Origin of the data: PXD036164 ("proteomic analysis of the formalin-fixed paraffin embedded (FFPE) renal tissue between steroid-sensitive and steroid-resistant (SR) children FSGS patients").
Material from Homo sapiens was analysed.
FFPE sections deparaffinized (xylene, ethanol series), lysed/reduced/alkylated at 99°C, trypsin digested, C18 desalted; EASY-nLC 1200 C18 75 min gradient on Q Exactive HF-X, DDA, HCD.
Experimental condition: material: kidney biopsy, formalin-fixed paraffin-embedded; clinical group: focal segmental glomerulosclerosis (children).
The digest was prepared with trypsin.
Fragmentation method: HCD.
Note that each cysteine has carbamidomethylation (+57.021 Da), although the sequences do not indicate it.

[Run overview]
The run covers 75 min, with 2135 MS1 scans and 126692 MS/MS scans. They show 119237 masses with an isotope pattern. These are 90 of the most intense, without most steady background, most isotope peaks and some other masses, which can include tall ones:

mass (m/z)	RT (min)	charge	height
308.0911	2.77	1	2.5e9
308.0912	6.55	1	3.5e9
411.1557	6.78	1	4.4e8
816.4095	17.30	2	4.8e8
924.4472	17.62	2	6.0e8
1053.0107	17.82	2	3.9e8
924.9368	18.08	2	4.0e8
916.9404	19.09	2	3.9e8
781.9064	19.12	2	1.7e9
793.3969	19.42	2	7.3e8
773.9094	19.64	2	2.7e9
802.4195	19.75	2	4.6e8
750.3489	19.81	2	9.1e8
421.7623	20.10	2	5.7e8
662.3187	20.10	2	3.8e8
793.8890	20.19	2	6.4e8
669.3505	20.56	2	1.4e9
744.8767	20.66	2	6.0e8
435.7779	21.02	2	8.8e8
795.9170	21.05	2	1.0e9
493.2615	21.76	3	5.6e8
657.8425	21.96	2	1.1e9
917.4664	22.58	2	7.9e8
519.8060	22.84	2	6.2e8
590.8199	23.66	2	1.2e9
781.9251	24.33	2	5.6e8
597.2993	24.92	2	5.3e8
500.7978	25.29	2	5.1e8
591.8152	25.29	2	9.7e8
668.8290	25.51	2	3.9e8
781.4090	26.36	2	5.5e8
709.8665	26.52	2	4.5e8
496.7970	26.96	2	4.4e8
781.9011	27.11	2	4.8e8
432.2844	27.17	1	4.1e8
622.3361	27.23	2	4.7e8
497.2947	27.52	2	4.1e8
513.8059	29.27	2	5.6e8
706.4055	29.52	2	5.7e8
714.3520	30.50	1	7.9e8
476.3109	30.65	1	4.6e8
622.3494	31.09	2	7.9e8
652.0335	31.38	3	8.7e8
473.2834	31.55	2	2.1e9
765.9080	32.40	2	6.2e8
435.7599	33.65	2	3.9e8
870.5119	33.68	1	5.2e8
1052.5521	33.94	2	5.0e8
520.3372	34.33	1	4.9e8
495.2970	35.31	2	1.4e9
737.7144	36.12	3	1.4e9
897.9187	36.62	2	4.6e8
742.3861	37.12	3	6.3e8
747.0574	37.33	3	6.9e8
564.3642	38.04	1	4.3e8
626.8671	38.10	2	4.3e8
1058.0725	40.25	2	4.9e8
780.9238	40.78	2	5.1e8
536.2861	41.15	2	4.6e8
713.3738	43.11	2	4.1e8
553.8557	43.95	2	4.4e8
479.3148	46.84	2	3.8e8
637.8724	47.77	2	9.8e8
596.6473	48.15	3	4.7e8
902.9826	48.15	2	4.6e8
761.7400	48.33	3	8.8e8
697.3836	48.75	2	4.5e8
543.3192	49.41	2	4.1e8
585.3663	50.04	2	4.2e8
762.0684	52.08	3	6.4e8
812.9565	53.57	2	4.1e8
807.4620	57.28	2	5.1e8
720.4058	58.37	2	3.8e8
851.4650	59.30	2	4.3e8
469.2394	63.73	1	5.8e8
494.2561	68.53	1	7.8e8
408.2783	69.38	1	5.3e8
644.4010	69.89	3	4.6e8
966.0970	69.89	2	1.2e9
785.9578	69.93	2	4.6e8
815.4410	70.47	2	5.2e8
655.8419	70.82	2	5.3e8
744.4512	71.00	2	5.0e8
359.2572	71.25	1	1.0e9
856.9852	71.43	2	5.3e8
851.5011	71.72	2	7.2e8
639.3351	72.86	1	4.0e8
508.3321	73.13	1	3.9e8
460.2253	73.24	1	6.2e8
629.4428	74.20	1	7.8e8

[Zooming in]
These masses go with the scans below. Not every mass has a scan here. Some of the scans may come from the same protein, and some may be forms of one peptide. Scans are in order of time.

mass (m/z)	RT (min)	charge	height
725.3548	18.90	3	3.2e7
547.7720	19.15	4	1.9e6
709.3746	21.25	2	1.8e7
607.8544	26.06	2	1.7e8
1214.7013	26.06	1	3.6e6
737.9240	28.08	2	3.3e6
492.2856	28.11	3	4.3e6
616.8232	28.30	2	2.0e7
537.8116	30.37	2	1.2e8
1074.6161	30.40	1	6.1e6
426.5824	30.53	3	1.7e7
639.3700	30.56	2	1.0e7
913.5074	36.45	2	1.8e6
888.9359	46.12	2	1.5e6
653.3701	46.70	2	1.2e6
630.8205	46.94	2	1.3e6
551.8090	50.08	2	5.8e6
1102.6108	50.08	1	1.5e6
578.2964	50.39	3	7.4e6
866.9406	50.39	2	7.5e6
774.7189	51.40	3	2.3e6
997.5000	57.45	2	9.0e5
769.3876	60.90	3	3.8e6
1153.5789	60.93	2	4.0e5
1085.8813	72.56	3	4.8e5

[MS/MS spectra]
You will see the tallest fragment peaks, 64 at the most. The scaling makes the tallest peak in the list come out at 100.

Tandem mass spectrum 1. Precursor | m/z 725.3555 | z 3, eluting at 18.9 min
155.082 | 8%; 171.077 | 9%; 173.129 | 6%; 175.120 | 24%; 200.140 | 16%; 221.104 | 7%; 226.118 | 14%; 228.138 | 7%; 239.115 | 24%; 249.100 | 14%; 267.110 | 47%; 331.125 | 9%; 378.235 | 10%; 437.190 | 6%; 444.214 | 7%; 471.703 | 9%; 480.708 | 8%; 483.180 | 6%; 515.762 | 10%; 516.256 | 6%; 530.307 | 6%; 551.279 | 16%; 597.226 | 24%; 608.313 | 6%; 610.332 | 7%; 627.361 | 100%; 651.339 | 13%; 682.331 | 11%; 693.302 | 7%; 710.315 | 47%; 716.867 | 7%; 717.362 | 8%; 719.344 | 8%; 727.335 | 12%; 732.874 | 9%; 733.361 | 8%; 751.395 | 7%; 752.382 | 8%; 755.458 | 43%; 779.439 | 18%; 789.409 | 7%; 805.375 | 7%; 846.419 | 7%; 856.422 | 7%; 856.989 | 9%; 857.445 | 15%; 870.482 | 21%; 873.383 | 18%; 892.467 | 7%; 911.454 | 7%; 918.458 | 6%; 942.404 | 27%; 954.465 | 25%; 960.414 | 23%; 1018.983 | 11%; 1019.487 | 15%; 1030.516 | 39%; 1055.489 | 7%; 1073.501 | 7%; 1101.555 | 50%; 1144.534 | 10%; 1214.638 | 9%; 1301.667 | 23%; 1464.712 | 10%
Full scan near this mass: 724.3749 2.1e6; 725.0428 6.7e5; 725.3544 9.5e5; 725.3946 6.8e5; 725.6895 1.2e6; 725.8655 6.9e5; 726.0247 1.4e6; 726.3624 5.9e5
Ranked matches: {"HESENLYSIACDKPQQVR": 0.99}
From: Collagen alpha-2(VI) chain (COL6A2, P12110)
Peaks accounted for:
- 627.361: y5
- 1101.555: y9
- 267.110: b2
- 710.315: b6
- 755.458: y6
- 1030.516: y8
- 942.404: b8-H2O
- 954.465: y16 2+
- 175.120: y1
- 597.226: b5
- 239.115: a2
- 960.414: b8
- 1301.667: y11
- 870.482: y7
- 873.383: b7
- 200.140: internal NL-CO
- 551.279: y9 2+
- 1019.487: y17 2+ iso1
- 249.100: b2-H2O
- 226.118: internal PQ
- 651.339: y11 2+
- 1018.983: y17 2+
- 378.235: y6 2+
- 1464.712: y12
- 515.762: y8 2+
- 1144.534: b10
- 1214.638: y10
- 471.703: b8-H2O 2+
- 732.874: y12 2+
- 331.125: internal SEN
- 719.344: prec-H2O 3+
- 480.708: b8 2+
- 1055.489: b9-H2O
- 610.332: y5-NH3
- 444.214: internal SENL
- 228.138: internal NL
- 789.409: y13 2+
- 1073.501: b9
- 437.190: b7 2+
- 530.307: y4
- 483.180: b4

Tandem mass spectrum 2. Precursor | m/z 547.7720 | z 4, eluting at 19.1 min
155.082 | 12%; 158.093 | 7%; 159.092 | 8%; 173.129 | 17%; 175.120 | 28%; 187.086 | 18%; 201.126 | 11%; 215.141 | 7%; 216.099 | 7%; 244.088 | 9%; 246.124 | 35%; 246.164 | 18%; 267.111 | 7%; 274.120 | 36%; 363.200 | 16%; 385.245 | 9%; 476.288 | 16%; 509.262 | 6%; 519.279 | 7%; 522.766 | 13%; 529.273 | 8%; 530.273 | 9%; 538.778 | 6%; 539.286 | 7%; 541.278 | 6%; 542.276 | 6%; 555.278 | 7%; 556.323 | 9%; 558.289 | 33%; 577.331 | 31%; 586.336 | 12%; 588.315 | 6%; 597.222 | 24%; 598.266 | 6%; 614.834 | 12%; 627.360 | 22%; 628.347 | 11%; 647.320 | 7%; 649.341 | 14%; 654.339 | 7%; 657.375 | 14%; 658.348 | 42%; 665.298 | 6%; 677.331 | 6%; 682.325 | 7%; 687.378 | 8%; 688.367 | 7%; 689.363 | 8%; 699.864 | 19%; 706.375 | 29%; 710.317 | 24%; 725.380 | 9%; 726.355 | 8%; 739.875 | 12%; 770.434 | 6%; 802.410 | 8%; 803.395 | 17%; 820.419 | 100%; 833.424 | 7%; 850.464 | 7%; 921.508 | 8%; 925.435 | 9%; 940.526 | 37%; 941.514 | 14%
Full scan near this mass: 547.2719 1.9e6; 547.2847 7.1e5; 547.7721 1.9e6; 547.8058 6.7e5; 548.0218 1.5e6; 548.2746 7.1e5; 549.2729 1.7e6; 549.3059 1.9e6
Relative to scan 1, the neutral mass is about 14.01 Da heavier. Shared peaks include scan 1's b2, b5, b6, y1 and y5. Shifted by that mass, divided by the ion's charge: that scan's y6 2+ to 385.245, y8 2+ to 522.766, y9 2+ to 558.289, y11 2+ to 658.348, y12 2+ to 739.875.
Ranked matches: {"HESENLYSIACDK(me)PQQVR": 0.80, "HESENLYSIACD(me)KPQQVR": 0.10}
These differ only in where the modification sits.
From: Collagen alpha-2(VI) chain (COL6A2, P12110)
Peaks accounted for, taking the likeliest candidate:
- 658.348: y11 2+
- 558.289: y9 2+
- 175.120: y1
- 597.222: b5
- 710.317: b6
- 627.360: y5
- 649.341: y11-H2O 2+
- 522.766: y8 2+
- 614.834: y10 2+
- 739.875: y12 2+
- 385.245: y6 2+
- 682.325: a6
- 158.093: y1-NH3
- 267.111: b2

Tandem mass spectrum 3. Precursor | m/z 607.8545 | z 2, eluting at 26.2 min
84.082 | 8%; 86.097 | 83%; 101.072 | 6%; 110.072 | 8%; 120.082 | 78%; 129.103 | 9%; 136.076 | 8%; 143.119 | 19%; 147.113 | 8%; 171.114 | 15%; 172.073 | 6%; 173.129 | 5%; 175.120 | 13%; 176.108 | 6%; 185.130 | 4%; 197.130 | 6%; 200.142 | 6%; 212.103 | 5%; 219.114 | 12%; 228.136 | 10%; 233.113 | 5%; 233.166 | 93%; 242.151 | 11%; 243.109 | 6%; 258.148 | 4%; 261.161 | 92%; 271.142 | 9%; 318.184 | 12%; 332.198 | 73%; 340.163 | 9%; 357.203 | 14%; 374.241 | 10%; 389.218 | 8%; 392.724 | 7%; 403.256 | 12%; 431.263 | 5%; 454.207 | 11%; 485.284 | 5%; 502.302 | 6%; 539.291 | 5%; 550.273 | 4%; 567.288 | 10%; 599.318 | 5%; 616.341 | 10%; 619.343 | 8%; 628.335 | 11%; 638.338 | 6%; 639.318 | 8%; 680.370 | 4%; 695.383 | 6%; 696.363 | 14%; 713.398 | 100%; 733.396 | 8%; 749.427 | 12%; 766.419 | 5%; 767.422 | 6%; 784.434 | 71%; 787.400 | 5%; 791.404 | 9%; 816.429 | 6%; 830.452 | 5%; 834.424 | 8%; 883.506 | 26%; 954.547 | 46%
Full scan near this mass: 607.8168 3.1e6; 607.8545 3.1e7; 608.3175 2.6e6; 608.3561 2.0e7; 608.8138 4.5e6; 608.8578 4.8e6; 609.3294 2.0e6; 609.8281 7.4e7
Ranked matches: {"LFAVAPNQNLK": 0.99}
From: Collagen alpha-2(VI) chain (COL6A2, P12110)
Peaks accounted for:
- 713.398: b7
- 233.166: a2
- 261.161: b2
- 86.097: imm(L/I)
- 120.082: imm(F)
- 332.198: b3
- 784.434: y7
- 954.547: y9
- 883.506: y8
- 143.119: internal AV-CO
- 171.114: internal AV
- 357.203: y6 2+
- 696.363: b7-NH3
- 318.184: internal FAV
- 219.114: internal FA
- 242.151: internal AVA
- 454.207: internal PNQN
- 228.136: internal NL
- 374.241: y3
- 567.288: internal PNQNL
- 616.341: y5
- 129.103: y1-H2O
- 340.163: internal PNQ
- 84.082: imm(K-NH3)
- 147.113: y1
- 389.218: internal FAVA
- 392.724: y7 2+
- 502.302: b5
- 200.142: internal NL-CO
- 243.109: internal NQ
- 101.072: imm(Q)
- 695.383: b7-H2O
- 212.103: internal PN
- 431.263: b4
- 599.318: y5-NH3

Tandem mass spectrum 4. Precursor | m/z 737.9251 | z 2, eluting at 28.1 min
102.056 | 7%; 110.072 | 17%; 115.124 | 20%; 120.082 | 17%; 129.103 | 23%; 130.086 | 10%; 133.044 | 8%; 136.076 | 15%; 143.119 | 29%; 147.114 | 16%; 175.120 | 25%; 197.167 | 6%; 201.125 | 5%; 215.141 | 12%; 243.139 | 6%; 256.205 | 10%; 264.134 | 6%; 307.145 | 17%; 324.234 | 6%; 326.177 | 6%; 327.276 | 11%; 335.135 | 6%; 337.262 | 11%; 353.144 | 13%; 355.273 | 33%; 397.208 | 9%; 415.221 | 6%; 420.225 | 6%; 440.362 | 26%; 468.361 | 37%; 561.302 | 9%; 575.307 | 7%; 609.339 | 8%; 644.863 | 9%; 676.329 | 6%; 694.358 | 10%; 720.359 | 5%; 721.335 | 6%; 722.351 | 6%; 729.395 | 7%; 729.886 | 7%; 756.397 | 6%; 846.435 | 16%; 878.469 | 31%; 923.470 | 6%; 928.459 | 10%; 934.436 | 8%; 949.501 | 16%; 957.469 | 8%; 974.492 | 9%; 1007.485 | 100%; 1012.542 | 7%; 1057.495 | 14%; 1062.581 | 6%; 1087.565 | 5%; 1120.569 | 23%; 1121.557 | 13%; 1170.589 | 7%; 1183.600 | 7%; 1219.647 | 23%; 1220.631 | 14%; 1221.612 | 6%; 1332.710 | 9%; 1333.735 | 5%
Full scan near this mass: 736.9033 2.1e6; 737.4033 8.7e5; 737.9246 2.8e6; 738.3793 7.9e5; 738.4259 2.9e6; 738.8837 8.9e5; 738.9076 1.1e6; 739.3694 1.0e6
Ranked matches: {"K(me)LVIPSELGYGER": 0.90}
From: Peptidyl-prolyl cis-trans isomerase FKBP2 (FKBP2, P26885)
Peaks accounted for:
- 1007.485: y9
- 468.361: b4
- 355.273: b3
- 440.362: a4
- 175.120: y1
- 1120.569: y10
- 1219.647: y11
- 115.124: a1
- 136.076: imm(Y)
- 327.276: a3
- 337.262: b3-H2O
- 256.205: b2
- 694.358: y6
- 1332.710: y12
- 102.056: imm(E)
- 729.395: prec-NH3 2+

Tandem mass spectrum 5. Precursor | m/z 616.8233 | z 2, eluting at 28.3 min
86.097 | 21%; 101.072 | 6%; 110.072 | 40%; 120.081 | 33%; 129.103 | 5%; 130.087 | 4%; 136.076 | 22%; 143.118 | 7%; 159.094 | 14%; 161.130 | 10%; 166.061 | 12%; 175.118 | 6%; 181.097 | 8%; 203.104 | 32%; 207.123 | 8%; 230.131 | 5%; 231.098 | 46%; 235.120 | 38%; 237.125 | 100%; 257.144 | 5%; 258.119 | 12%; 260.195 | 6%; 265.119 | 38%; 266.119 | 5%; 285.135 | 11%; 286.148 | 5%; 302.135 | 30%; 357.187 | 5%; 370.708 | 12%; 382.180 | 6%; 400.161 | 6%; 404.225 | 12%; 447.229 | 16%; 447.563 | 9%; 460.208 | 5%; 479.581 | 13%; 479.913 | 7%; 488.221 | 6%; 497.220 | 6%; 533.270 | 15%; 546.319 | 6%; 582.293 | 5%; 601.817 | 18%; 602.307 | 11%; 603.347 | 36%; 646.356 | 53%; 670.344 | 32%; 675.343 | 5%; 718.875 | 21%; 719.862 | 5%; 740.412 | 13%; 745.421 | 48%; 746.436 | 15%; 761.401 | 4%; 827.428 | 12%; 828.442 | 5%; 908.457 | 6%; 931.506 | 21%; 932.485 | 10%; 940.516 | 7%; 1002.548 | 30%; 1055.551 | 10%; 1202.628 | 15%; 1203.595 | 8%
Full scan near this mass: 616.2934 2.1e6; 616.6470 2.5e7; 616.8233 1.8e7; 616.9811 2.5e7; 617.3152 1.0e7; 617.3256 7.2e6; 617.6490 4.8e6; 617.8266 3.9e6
Ranked matches: {"TEAWVLETAGR": 0.99}
From: Secernin-2 (SCRN2, Q96FV2)
Peaks accounted for:
- 646.356: y6
- 745.421: y7
- 231.098: b2
- 203.104: a2
- 302.135: b3
- 1002.548: y9
- 86.097: imm(L/I)
- 931.506: y8
- 533.270: y5
- 159.094: imm(W)
- 404.225: y4
- 175.118: y1
- 488.221: b4
- 286.148: y3-NH3

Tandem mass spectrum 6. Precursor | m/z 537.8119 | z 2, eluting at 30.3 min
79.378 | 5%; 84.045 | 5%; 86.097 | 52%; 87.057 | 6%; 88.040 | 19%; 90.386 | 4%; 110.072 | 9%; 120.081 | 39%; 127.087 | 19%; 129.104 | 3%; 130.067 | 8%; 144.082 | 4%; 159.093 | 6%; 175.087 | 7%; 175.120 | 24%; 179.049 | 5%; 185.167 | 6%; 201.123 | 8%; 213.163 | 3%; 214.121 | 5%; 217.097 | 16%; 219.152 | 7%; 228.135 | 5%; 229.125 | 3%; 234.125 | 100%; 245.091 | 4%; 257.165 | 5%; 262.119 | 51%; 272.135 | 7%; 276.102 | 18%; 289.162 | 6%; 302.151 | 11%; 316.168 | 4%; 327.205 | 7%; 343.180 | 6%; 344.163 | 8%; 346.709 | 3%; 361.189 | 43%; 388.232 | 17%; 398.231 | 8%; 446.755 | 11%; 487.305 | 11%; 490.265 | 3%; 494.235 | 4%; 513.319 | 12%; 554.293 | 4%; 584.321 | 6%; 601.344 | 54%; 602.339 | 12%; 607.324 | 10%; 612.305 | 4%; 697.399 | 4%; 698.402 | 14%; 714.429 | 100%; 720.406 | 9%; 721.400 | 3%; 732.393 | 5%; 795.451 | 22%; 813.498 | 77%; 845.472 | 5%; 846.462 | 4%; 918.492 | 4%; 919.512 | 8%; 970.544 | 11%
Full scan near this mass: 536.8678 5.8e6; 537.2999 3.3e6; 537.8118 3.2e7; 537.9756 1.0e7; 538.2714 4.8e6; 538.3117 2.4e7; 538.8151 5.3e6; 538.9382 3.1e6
Ranked matches: {"NFVINVVNR": 0.99}
From: Collagen alpha-2(VI) chain (COL6A2, P12110)
Peaks accounted for:
- 714.429: y6
- 234.125: a2
- 813.498: y7
- 601.344: y5
- 86.097: imm(L/I)
- 262.119: b2
- 361.189: b3
- 120.081: imm(F)
- 175.120: y1
- 388.232: y3
- 487.305: y4
- 344.163: b3-NH3
- 272.135: y2-NH3
- 327.205: internal VIN
- 289.162: y2
- 87.057: a1
- 343.180: b3-H2O
- 584.321: y5-NH3
- 185.167: internal VI-CO
- 228.135: internal IN
- 214.121: internal NV
- 697.399: y6-NH3
- 245.091: b2-NH3
- 213.163: internal VI
Likely interfering peptide: ALGHDLLPPGGAPAGLR, charge 3, m/z 537.98; its peaks: b5 494.235, y5 513.319, b6 607.324, y8 698.402, b7 720.406, y9 795.451

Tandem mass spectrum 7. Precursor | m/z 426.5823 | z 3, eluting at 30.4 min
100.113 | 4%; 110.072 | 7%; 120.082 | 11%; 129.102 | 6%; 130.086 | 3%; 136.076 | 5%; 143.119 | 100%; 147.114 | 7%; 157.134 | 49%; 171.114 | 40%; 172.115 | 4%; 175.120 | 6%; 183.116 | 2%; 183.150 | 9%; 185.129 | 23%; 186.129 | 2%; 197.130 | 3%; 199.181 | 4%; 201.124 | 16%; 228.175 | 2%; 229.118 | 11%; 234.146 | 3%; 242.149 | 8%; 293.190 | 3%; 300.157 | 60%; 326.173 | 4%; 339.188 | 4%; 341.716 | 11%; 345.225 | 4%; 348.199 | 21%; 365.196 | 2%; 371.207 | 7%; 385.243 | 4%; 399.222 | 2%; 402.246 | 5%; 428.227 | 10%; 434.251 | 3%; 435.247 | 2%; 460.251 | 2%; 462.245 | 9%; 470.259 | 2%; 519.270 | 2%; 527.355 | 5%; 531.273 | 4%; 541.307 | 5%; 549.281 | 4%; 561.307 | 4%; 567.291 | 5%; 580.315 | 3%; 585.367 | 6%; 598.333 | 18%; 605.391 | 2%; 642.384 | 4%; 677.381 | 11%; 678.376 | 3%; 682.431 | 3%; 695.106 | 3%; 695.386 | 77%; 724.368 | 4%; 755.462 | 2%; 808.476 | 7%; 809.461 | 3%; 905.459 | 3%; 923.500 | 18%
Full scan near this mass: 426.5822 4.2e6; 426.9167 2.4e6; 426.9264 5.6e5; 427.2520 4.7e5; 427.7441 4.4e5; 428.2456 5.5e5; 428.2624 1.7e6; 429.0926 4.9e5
Ranked matches: {"AVAIDLPGLGHSK": 0.99}
From: Putative protein-lysine deacylase ABHD14B (ABHD14B, Q96IU4)
Peaks accounted for:
- 143.119: a2
- 695.386: y7
- 300.157: internal AID
- 157.134: internal AI-CO
- 171.114: b2
- 185.129: internal AI
- 348.199: y7 2+
- 598.333: y6
- 923.500: y9
- 201.124: internal ID-CO
- 677.381: y7-H2O
- 229.118: internal ID
- 428.227: y4
- 462.245: y9 2+
- 242.149: b3
- 371.207: y3
- 147.114: y1
- 808.476: y8
- 110.072: imm(H)
- 129.102: y1-H2O
- 541.307: y5
- 339.188: y7-H2O 2+
- 549.281: internal PGLGHS
- 326.173: internal DLP
- 172.115: b2 iso1
- 234.146: y2
- 130.086: y1-NH3
- 580.315: y6-H2O
- 470.259: b5
- 365.196: internal GLGH

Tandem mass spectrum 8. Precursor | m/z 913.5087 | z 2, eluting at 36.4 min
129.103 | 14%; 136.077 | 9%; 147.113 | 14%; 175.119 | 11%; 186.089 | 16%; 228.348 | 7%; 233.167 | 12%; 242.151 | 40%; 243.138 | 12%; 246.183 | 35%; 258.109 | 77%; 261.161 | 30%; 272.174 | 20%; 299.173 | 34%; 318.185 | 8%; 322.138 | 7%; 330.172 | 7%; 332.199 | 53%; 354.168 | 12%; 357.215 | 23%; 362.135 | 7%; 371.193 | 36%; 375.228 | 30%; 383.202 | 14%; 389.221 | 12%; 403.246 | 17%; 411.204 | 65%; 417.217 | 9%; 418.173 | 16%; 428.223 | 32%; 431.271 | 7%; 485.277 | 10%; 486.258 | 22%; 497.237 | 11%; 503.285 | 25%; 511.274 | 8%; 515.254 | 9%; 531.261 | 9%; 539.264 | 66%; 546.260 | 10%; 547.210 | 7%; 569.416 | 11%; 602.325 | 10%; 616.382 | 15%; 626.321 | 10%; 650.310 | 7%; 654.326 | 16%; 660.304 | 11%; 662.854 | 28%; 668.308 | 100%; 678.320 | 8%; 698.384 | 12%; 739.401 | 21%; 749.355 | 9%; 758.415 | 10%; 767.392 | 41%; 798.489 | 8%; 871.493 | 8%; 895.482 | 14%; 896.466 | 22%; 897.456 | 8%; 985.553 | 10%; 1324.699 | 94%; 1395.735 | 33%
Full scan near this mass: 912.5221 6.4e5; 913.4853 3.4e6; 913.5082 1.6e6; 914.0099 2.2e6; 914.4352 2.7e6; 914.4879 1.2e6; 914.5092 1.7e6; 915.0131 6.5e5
Relative to scan 3, the neutral mass is about 611.31 Da heavier. Shared peaks include scan 3's b2, b3 and b4. Moved by the same mass, divided by the ion's charge: scan 3's y1 to 758.415 (y6 here), y3 to 985.553 (y8 here), y6 2+ to 662.854 (y11 2+ here), y7 to 1395.735 (y12 here), y7 2+ to 698.384 (y12 2+ here).
Ranked matches: {"LFAVAPNQNLK(fo)EQGLR": 0.90}
From: Collagen alpha-2(VI) chain (COL6A2, P12110)
Peaks accounted for:
- 1324.699: y11
- 332.199: b3
- 242.151: internal AVA
- 299.173: internal QGL
- 1395.735: y12
- 261.161: b2
- 662.854: y11 2+
- 739.401: y13-NH3 2+
- 654.326: y11-NH3 2+
- 389.221: internal FAVA
- 233.167: a2
- 698.384: y12 2+
- 175.119: y1
- 985.553: y8
- 602.325: y5
- 758.415: y6
- 871.493: y7
- 318.185: internal FAV
- 431.271: b4

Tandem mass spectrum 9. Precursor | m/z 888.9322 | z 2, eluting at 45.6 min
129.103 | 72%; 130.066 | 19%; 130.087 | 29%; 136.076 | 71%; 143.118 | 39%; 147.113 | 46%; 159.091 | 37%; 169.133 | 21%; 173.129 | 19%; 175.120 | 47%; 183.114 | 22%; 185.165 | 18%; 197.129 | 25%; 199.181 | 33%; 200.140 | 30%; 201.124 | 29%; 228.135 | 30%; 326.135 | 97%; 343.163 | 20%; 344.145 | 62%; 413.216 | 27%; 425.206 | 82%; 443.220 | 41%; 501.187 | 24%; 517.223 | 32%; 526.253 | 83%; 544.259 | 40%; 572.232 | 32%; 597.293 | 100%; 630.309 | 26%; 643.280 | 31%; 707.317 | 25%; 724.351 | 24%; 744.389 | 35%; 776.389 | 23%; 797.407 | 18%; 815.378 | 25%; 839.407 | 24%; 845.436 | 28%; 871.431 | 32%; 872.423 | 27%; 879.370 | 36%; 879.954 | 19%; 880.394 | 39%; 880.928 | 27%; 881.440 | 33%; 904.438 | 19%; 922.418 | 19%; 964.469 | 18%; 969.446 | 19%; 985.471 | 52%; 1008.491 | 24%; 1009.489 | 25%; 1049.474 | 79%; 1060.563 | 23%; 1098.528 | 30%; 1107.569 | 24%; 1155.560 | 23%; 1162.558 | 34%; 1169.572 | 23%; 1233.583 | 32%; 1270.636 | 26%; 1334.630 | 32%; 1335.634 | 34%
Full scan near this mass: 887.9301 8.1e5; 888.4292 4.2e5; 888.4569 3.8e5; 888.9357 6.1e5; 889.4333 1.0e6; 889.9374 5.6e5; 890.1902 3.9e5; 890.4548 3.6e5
Ranked matches: {"(fo)-DVTVTAIGIGDM(ox)FHEK": 0.90}
From: Collagen alpha-2(VI) chain (COL6A2, P12110)
Peaks accounted for:
- 597.293: b6-H2O
- 326.135: b3-H2O
- 526.253: b5-H2O
- 425.206: b4-H2O
- 1049.474: y9
- 129.103: y1-H2O
- 344.145: b3
- 985.471: y9-CH4SO
- 147.113: y1
- 443.220: b4
- 544.259: b5
- 879.370: y7
- 1335.634: y12 iso1
- 1162.558: y10
- 1334.630: y12
- 1233.583: y11
- 228.135: internal GIG
- 130.087: y1-NH3
- 413.216: y3
- 1270.636: y12-CH4SO
- 707.317: y5
- 343.163: internal GIGD

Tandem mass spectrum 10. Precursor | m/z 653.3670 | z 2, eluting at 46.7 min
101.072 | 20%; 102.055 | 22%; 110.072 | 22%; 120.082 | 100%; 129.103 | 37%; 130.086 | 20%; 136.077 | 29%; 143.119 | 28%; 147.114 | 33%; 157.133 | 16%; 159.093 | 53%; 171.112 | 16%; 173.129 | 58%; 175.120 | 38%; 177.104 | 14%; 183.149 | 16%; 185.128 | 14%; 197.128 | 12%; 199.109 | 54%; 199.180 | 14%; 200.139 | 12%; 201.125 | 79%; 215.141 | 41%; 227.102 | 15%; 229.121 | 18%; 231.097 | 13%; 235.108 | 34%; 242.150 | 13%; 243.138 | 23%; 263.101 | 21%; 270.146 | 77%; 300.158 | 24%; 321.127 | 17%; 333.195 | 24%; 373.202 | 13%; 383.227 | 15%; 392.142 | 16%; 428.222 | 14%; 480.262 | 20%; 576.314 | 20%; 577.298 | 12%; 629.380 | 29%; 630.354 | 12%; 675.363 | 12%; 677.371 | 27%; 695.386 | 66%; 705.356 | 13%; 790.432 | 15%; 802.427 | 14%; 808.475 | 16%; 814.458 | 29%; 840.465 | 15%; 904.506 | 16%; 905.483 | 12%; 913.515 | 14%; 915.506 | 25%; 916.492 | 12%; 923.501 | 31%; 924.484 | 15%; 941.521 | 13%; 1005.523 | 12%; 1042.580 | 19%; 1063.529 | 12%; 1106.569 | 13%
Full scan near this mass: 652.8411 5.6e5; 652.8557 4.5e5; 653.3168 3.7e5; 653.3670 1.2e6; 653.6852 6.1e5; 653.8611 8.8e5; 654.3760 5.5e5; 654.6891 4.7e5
Against scan 7, this peptide measures about 27.99 Da heavier. The peaks in common include scan 7's y1, y4, y7, y8 and y9. Moved by the same mass: scan 7's b2 to 199.109, b3 to 270.146.
Ranked matches: {"(fo)-AVAIDLPGLGHSK": 0.85}
From: Putative protein-lysine deacylase ABHD14B (ABHD14B, Q96IU4)
Peaks accounted for:
- 270.146: b3
- 695.386: y7
- 199.109: b2
- 129.103: y1-H2O
- 147.114: y1
- 923.501: y9
- 677.371: y7-H2O
- 300.158: internal AID
- 110.072: imm(H)
- 130.086: y1-NH3
- 171.112: a2
- 808.475: y8
- 383.227: b4
- 428.222: y4
- 242.150: a3
- 905.483: y9-H2O

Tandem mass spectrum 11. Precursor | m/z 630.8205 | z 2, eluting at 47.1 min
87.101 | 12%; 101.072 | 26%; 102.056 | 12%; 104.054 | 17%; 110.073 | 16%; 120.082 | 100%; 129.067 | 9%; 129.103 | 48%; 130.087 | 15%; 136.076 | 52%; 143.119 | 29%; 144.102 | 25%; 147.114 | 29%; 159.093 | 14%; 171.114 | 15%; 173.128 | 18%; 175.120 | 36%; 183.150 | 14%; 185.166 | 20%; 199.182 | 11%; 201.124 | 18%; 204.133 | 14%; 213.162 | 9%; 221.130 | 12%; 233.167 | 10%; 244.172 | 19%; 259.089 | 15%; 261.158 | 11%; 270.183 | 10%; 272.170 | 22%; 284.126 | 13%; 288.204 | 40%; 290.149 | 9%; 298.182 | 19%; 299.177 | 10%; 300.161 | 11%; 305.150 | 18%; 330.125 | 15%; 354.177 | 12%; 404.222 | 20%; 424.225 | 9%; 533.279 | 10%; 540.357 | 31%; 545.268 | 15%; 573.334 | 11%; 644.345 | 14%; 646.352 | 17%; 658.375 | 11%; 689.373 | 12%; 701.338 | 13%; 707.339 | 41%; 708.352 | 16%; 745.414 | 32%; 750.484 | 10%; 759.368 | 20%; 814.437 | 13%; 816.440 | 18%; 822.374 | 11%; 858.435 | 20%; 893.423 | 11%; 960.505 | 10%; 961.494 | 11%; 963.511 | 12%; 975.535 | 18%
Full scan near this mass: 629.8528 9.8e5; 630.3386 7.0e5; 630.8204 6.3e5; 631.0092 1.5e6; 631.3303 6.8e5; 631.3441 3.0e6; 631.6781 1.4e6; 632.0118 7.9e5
Ranked matches: {"(fo)-TEAWVLETAGR": 0.35}
From: Secernin-2 (SCRN2, Q96FV2), if the peptide is right
Peaks accounted for:
- 175.120: y1
- 745.414: y7
- 404.222: y4
- 646.352: y6
- 330.125: b3
- 259.089: b2
- 159.093: imm(W)
- 102.056: a1

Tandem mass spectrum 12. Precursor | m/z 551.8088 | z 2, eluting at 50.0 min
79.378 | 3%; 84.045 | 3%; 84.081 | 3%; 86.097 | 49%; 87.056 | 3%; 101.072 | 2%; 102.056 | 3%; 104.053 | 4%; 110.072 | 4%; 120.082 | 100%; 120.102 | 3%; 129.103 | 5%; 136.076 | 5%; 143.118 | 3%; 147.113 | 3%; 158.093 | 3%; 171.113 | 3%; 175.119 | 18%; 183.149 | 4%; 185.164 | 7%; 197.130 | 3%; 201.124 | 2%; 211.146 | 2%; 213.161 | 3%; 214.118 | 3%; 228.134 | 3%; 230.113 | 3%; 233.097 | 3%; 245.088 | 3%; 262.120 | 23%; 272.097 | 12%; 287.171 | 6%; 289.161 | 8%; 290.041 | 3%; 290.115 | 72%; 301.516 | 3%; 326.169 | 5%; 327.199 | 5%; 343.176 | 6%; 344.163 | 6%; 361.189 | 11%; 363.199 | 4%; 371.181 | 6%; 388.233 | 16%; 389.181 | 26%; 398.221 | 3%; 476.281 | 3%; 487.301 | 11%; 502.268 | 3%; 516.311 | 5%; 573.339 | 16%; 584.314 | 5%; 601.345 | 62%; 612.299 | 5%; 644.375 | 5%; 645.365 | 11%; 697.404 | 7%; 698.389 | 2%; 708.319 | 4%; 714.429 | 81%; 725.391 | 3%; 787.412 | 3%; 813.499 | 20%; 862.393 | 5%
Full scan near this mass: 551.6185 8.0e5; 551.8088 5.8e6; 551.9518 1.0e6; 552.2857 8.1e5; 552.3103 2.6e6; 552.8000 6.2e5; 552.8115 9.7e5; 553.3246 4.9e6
Compared with scan 6, this peptide measures about 27.99 Da heavier. Recurring here: scan 6's y1, y2, y3, y4, y5, y6 and y7. Moved by the same mass: scan 6's b2 to 290.115, b3 to 389.181.
Ranked matches: {"(fo)-NFVINVVNR": 0.90}
From: Collagen alpha-2(VI) chain (COL6A2, P12110)
Peaks accounted for:
- 120.082: imm(F)
- 714.429: y6
- 290.115: b2
- 601.345: y5
- 86.097: imm(L/I)
- 389.181: b3
- 262.120: a2
- 813.499: y7
- 175.119: y1
- 388.233: y3
- 361.189: a3
- 487.301: y4
- 289.161: y2
- 185.164: internal VI-CO
- 697.404: y6-NH3
- 584.314: y5-NH3
- 502.268: b4
- 158.093: y1-NH3
- 228.134: internal IN
- 214.118: internal NV
- 87.056: imm(N)
- 213.161: internal VI

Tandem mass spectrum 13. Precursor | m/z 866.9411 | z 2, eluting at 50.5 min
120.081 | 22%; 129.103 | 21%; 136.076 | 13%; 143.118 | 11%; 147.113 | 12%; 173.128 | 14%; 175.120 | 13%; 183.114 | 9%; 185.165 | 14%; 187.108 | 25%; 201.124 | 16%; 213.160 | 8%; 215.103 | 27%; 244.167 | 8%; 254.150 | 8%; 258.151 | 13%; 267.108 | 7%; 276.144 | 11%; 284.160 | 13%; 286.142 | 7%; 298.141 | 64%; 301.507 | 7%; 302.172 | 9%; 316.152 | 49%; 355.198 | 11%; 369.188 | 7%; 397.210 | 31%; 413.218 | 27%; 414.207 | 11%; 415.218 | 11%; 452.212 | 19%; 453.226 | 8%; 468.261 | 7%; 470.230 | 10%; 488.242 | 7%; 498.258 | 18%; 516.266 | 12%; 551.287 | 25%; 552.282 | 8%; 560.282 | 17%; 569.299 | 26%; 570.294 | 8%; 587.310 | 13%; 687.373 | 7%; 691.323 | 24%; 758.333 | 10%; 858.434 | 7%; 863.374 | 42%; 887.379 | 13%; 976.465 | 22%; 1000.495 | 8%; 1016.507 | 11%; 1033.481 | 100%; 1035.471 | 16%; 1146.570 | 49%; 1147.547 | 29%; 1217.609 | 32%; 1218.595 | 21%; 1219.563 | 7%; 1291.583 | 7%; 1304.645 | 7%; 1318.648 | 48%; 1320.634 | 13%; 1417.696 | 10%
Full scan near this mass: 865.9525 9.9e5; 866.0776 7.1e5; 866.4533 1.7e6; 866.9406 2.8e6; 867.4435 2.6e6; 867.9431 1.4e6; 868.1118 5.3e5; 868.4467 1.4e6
Ranked matches: {"DVTVTAIGIGDMFHEK": 0.99}
From: Collagen alpha-2(VI) chain (COL6A2, P12110)
Peaks accounted for:
- 1033.481: y9
- 298.141: b3-H2O
- 316.152: b3
- 1146.570: y10
- 1318.648: y12
- 863.374: y7
- 1217.609: y11
- 397.210: b4-H2O
- 215.103: b2
- 413.218: y3
- 569.299: b6-H2O
- 187.108: a2
- 691.323: y5
- 976.465: y8
- 120.081: imm(F)
- 129.103: y1-H2O
- 498.258: b5-H2O
- 560.282: y4
- 201.124: internal VT
- 173.128: internal VT-CO
- 587.310: b6
- 1320.634: b13
- 284.160: internal TVT-H2O
- 147.113: y1
- 516.266: b5
- 415.218: b4
- 1417.696: y13
- 183.114: internal VT-H2O
- 302.172: internal TVT
- 267.108: internal HE
- 286.142: internal IGD
- 858.434: prec-NH3 2+

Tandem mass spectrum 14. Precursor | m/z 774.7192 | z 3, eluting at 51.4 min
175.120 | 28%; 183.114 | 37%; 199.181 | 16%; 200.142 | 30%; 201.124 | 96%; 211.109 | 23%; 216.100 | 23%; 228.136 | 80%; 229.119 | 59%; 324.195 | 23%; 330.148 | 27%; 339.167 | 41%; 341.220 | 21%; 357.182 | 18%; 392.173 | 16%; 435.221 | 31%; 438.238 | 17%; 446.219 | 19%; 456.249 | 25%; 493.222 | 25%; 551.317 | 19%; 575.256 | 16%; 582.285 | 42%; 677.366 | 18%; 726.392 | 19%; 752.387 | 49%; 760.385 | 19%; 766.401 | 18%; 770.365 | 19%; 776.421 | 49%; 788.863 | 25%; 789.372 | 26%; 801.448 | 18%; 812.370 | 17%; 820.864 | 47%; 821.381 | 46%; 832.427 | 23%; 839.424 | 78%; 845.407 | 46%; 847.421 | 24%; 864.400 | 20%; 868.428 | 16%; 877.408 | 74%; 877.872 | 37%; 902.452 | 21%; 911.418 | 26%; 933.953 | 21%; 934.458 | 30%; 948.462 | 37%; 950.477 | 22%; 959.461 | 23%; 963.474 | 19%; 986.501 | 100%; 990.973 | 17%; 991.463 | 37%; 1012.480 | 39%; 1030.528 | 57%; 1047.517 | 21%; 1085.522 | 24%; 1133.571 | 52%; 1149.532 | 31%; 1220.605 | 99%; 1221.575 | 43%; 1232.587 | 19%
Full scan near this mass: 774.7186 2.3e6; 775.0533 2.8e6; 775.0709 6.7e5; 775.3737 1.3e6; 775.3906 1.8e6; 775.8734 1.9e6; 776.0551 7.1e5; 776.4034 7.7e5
Ranked matches: {"EVLNILTNEFHTSM(ox)ALTGCR": 0.99}
From: 2-Hydroxyacid oxidase 2 (HAO2, Q9NYQ3)
Peaks accounted for:
- 201.124: a2
- 877.408: y15 2+
- 229.119: b2
- 820.864: y14 2+
- 845.407: y15-CH4SO 2+
- 948.462: y9-CH4SO
- 1149.532: y10
- 934.458: y16 2+ iso1
- 175.120: y1
- 911.418: y8
- 456.249: b4
- 493.222: y4
- 788.863: y14-CH4SO 2+
- 1085.522: y10-CH4SO
- 324.195: b3-H2O
- 211.109: b2-H2O
- 341.220: internal LNI
- 1047.517: y18 2+
- 933.953: y16 2+
- 551.317: b5-H2O
- 1232.587: y11-CH4SO
- 760.385: y7-CH4SO
- 438.238: b4-H2O
- 990.973: y17 2+
- 392.173: y3
Likely interfering peptide: NSQSFFSGLFGGSSK, charge 2, m/z 775.37; its peaks: y5 435.221, y10 986.501, y11 1133.571, y12 1220.605

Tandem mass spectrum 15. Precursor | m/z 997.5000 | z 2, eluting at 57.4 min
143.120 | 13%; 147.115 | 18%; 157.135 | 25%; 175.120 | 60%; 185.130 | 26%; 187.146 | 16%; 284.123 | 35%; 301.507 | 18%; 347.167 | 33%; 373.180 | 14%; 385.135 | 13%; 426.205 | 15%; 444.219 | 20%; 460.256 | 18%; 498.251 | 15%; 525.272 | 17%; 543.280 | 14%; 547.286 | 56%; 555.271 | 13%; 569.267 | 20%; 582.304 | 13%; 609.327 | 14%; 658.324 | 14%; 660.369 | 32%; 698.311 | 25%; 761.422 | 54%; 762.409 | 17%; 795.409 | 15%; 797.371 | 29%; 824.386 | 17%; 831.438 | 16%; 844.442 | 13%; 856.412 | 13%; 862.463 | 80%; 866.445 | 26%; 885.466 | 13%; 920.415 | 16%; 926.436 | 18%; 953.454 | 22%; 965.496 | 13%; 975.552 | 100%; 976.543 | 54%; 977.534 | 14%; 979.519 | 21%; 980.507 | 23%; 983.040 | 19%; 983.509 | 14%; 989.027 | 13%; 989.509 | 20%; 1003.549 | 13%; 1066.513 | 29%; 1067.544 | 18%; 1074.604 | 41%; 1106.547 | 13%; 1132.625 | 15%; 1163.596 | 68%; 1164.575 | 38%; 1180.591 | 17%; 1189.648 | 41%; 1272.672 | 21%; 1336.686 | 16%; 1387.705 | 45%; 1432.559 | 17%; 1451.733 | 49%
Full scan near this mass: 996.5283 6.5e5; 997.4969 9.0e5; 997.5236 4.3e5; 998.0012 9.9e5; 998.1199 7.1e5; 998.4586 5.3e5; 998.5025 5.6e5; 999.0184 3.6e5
Ranked matches: {"ALGSDVDM(ox)DVLTTLSLGDR": 0.99}
From: Collagen alpha-2(VI) chain (COL6A2, P12110)
Peaks accounted for:
- 975.552: y9
- 862.463: y8
- 175.120: y1
- 547.286: y5
- 761.422: y7
- 1451.733: y13
- 1387.705: y13-CH4SO
- 1189.648: y11
- 1074.604: y10
- 347.167: y3
- 660.369: y6
- 185.130: b2
- 157.135: a2
- 953.454: y18-NH3 2+
- 444.219: b5
- 460.256: y4
- 525.272: b6-H2O
- 1336.686: y12
- 426.205: b5-H2O
- 543.280: b6
- 965.496: prec-CH4SO 2+

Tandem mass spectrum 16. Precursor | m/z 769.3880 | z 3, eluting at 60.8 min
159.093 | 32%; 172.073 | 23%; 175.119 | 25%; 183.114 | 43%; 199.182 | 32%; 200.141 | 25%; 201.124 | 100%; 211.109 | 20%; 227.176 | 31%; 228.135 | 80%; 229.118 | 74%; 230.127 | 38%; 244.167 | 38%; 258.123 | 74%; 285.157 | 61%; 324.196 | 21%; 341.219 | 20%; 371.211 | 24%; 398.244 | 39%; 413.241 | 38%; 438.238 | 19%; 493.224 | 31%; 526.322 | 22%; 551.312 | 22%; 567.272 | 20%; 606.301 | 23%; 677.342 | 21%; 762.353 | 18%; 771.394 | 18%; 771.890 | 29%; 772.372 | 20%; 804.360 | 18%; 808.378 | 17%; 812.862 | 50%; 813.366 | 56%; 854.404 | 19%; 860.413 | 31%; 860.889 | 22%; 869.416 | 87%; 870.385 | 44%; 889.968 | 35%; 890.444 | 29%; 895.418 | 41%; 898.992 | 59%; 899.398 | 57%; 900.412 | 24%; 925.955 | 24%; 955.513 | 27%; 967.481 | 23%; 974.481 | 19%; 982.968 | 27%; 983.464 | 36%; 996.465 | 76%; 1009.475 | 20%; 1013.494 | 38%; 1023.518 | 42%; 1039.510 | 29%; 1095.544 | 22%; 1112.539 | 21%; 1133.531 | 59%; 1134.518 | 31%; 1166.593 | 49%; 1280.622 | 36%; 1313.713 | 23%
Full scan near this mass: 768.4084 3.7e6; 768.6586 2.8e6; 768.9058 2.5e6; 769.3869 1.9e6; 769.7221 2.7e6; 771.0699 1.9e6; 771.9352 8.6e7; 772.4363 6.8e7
Against scan 14, the neutral mass is about 15.99 Da lighter. Recurring here: scan 14's b2, y1 and y4. Moved by the same mass, divided by the ion's charge: that scan's y8 to 895.418, y10 to 1133.531, y14 2+ to 812.862, y15 2+ to 869.416, y16 2+ to 925.955.
Ranked matches: {"EVLNILTNEFHTSMALTGCR": 0.99}
From: 2-Hydroxyacid oxidase 2 (HAO2, Q9NYQ3)
Peaks accounted for:
- 201.124: a2
- 869.416: y15 2+
- 996.465: y9
- 229.118: b2
- 1133.531: y10
- 813.366: y14 2+ iso1
- 812.862: y14 2+
- 895.418: y8
- 983.464: y17 2+ iso1
- 493.224: y4
- 860.413: y15-H2O 2+
- 1039.510: y18 2+
- 982.968: y17 2+
- 175.119: y1
- 925.955: y16 2+
- 606.301: y5
- 860.889: y15-NH3 2+
- 551.312: b5-H2O
- 677.342: y6
- 324.196: b3-H2O
- 341.219: internal LNI
- 567.272: y10 2+
- 211.109: b2-H2O
- 438.238: b4-H2O
- 762.353: y13 2+
- 804.360: y14-NH3 2+
- 808.378: y7

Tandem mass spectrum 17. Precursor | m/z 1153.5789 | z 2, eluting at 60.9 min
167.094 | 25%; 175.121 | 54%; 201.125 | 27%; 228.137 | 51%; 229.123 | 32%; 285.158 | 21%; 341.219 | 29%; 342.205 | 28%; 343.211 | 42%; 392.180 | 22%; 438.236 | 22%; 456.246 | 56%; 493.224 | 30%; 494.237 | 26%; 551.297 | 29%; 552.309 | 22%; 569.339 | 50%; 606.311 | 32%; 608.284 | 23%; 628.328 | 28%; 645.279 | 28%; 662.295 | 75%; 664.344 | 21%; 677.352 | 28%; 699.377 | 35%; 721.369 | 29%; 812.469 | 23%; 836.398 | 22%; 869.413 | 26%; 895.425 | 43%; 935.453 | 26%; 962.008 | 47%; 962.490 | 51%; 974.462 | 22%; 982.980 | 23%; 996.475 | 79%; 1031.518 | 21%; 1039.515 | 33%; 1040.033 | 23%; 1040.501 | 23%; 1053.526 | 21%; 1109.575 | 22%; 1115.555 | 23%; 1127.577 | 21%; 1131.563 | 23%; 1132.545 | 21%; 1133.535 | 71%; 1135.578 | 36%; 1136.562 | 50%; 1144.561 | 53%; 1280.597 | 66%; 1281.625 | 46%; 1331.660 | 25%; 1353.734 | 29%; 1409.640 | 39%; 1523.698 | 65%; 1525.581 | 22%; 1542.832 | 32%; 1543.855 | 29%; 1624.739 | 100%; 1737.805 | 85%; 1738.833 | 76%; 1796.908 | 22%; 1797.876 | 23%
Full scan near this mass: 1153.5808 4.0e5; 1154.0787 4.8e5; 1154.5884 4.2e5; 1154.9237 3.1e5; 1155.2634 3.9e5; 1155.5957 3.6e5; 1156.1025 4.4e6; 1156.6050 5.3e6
The same neutral mass as scan 16, at another charge and at about the same time. The peaks in common include that scan's y5, y6, y8, y9, y10, y15 2+, y17 2+ and y18 2+.
Ranked matches: {"EVLNILTNEFHTSMALTGCR": 0.99}
From: 2-Hydroxyacid oxidase 2 (HAO2, Q9NYQ3)
Peaks accounted for:
- 1624.739: y14
- 1737.805: y15
- 996.475: y9
- 1133.535: y10
- 1280.597: y11
- 1523.698: y13
- 456.246: b4
- 175.121: y1
- 1144.561: prec-H2O 2+
- 228.137: internal LN
- 569.339: b5
- 895.425: y8
- 1409.640: y12
- 1039.515: y18 2+
- 229.123: b2
- 606.311: y5
- 493.224: y4
- 341.219: internal LNI
- 342.205: b3
- 677.352: y6
- 201.125: a2
- 869.413: y15 2+
- 982.980: y17 2+
- 1796.908: b16-NH3
- 438.236: b4-H2O
- 552.309: b5-NH3
- 974.462: y17-NH3 2+
- 392.180: y3

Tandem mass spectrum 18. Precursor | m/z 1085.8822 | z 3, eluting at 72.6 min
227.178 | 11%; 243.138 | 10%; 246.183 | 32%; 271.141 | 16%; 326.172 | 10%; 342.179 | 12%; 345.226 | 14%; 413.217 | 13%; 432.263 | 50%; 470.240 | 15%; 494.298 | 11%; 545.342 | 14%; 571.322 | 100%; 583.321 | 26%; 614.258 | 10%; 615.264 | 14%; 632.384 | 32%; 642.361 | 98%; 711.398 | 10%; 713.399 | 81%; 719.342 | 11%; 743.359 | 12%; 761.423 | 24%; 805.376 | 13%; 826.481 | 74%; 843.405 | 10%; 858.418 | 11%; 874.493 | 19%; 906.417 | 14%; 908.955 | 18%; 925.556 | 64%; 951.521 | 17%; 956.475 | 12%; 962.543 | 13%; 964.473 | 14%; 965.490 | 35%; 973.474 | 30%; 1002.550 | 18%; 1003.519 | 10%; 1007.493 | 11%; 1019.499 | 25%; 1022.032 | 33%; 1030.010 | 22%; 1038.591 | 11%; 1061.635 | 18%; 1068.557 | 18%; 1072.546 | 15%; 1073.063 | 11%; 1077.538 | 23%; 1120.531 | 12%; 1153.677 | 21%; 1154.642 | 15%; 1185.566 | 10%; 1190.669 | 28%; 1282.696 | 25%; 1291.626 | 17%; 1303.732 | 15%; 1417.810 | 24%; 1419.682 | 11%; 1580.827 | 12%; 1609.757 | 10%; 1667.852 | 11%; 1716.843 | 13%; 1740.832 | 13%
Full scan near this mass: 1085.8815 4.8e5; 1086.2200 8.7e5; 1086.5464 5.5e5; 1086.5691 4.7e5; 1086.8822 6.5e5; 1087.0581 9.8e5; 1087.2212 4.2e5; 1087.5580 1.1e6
Ranked matches: {"AAQAAGICYITSTFASCSLEDIVIAAPEGLR": 0.99}
From: 2-Hydroxyacid oxidase 2 (HAO2, Q9NYQ3)
Peaks accounted for:
- 571.322: y5
- 642.361: y6
- 713.399: y7
- 826.481: y8
- 925.556: y9
- 965.490: y18-H2O 2+
- 583.321: b7
- 1019.499: b10
- 1282.696: y12
- 1153.677: y11
- 1068.557: y20 2+
- 271.141: b3
- 470.240: b6
- 906.417: b9
- 345.226: y3
- 413.217: b5
- 743.359: b8
- 342.179: b4

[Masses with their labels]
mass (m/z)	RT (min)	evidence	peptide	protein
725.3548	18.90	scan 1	HESENLYSIACDKPQQVR	COL6A2
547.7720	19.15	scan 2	HESENLYSIACDK(me)PQQVR (site uncertain)	COL6A2
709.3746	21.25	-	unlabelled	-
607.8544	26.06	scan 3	LFAVAPNQNLK	COL6A2
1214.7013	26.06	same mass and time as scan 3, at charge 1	LFAVAPNQNLK	COL6A2
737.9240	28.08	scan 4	K(me)LVIPSELGYGER	FKBP2
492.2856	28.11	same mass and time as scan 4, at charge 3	K(me)LVIPSELGYGER	FKBP2
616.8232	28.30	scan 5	TEAWVLETAGR	SCRN2
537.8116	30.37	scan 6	NFVINVVNR	COL6A2
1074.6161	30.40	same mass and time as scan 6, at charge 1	NFVINVVNR	COL6A2
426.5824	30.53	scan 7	AVAIDLPGLGHSK	ABHD14B
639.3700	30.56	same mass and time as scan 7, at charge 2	AVAIDLPGLGHSK	ABHD14B
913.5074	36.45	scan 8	LFAVAPNQNLK(fo)EQGLR	COL6A2
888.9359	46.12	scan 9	(fo)-DVTVTAIGIGDM(ox)FHEK	COL6A2
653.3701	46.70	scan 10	(fo)-AVAIDLPGLGHSK	ABHD14B
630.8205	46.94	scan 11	(fo)-TEAWVLETAGR (only a guess)	SCRN2, if the peptide is right
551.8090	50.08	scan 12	(fo)-NFVINVVNR	COL6A2
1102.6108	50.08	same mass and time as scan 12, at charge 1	(fo)-NFVINVVNR	COL6A2
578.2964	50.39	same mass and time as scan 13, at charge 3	DVTVTAIGIGDMFHEK	COL6A2
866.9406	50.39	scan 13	DVTVTAIGIGDMFHEK	COL6A2
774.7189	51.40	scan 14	EVLNILTNEFHTSM(ox)ALTGCR	HAO2
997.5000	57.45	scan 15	ALGSDVDM(ox)DVLTTLSLGDR	COL6A2
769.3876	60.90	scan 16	EVLNILTNEFHTSMALTGCR	HAO2
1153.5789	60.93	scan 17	EVLNILTNEFHTSMALTGCR	HAO2
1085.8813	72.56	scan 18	AAQAAGICYITSTFASCSLEDIVIAAPEGLR	HAO2

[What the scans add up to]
- Scans 1, 2, 3, 6, 8, 9, 12, 13 and 15: 6 peptides of Collagen alpha-2(VI) chain (COL6A2, P12110). These scans cover residues 187-202, 636-644, 751-784 and 975-993 of its 1019 residues.
- Scans 14, 16, 17 and 18: 2 peptides of 2-Hydroxyacid oxidase 2 (HAO2, Q9NYQ3). These scans cover residues 95-125 and 317-336 of its 351 residues.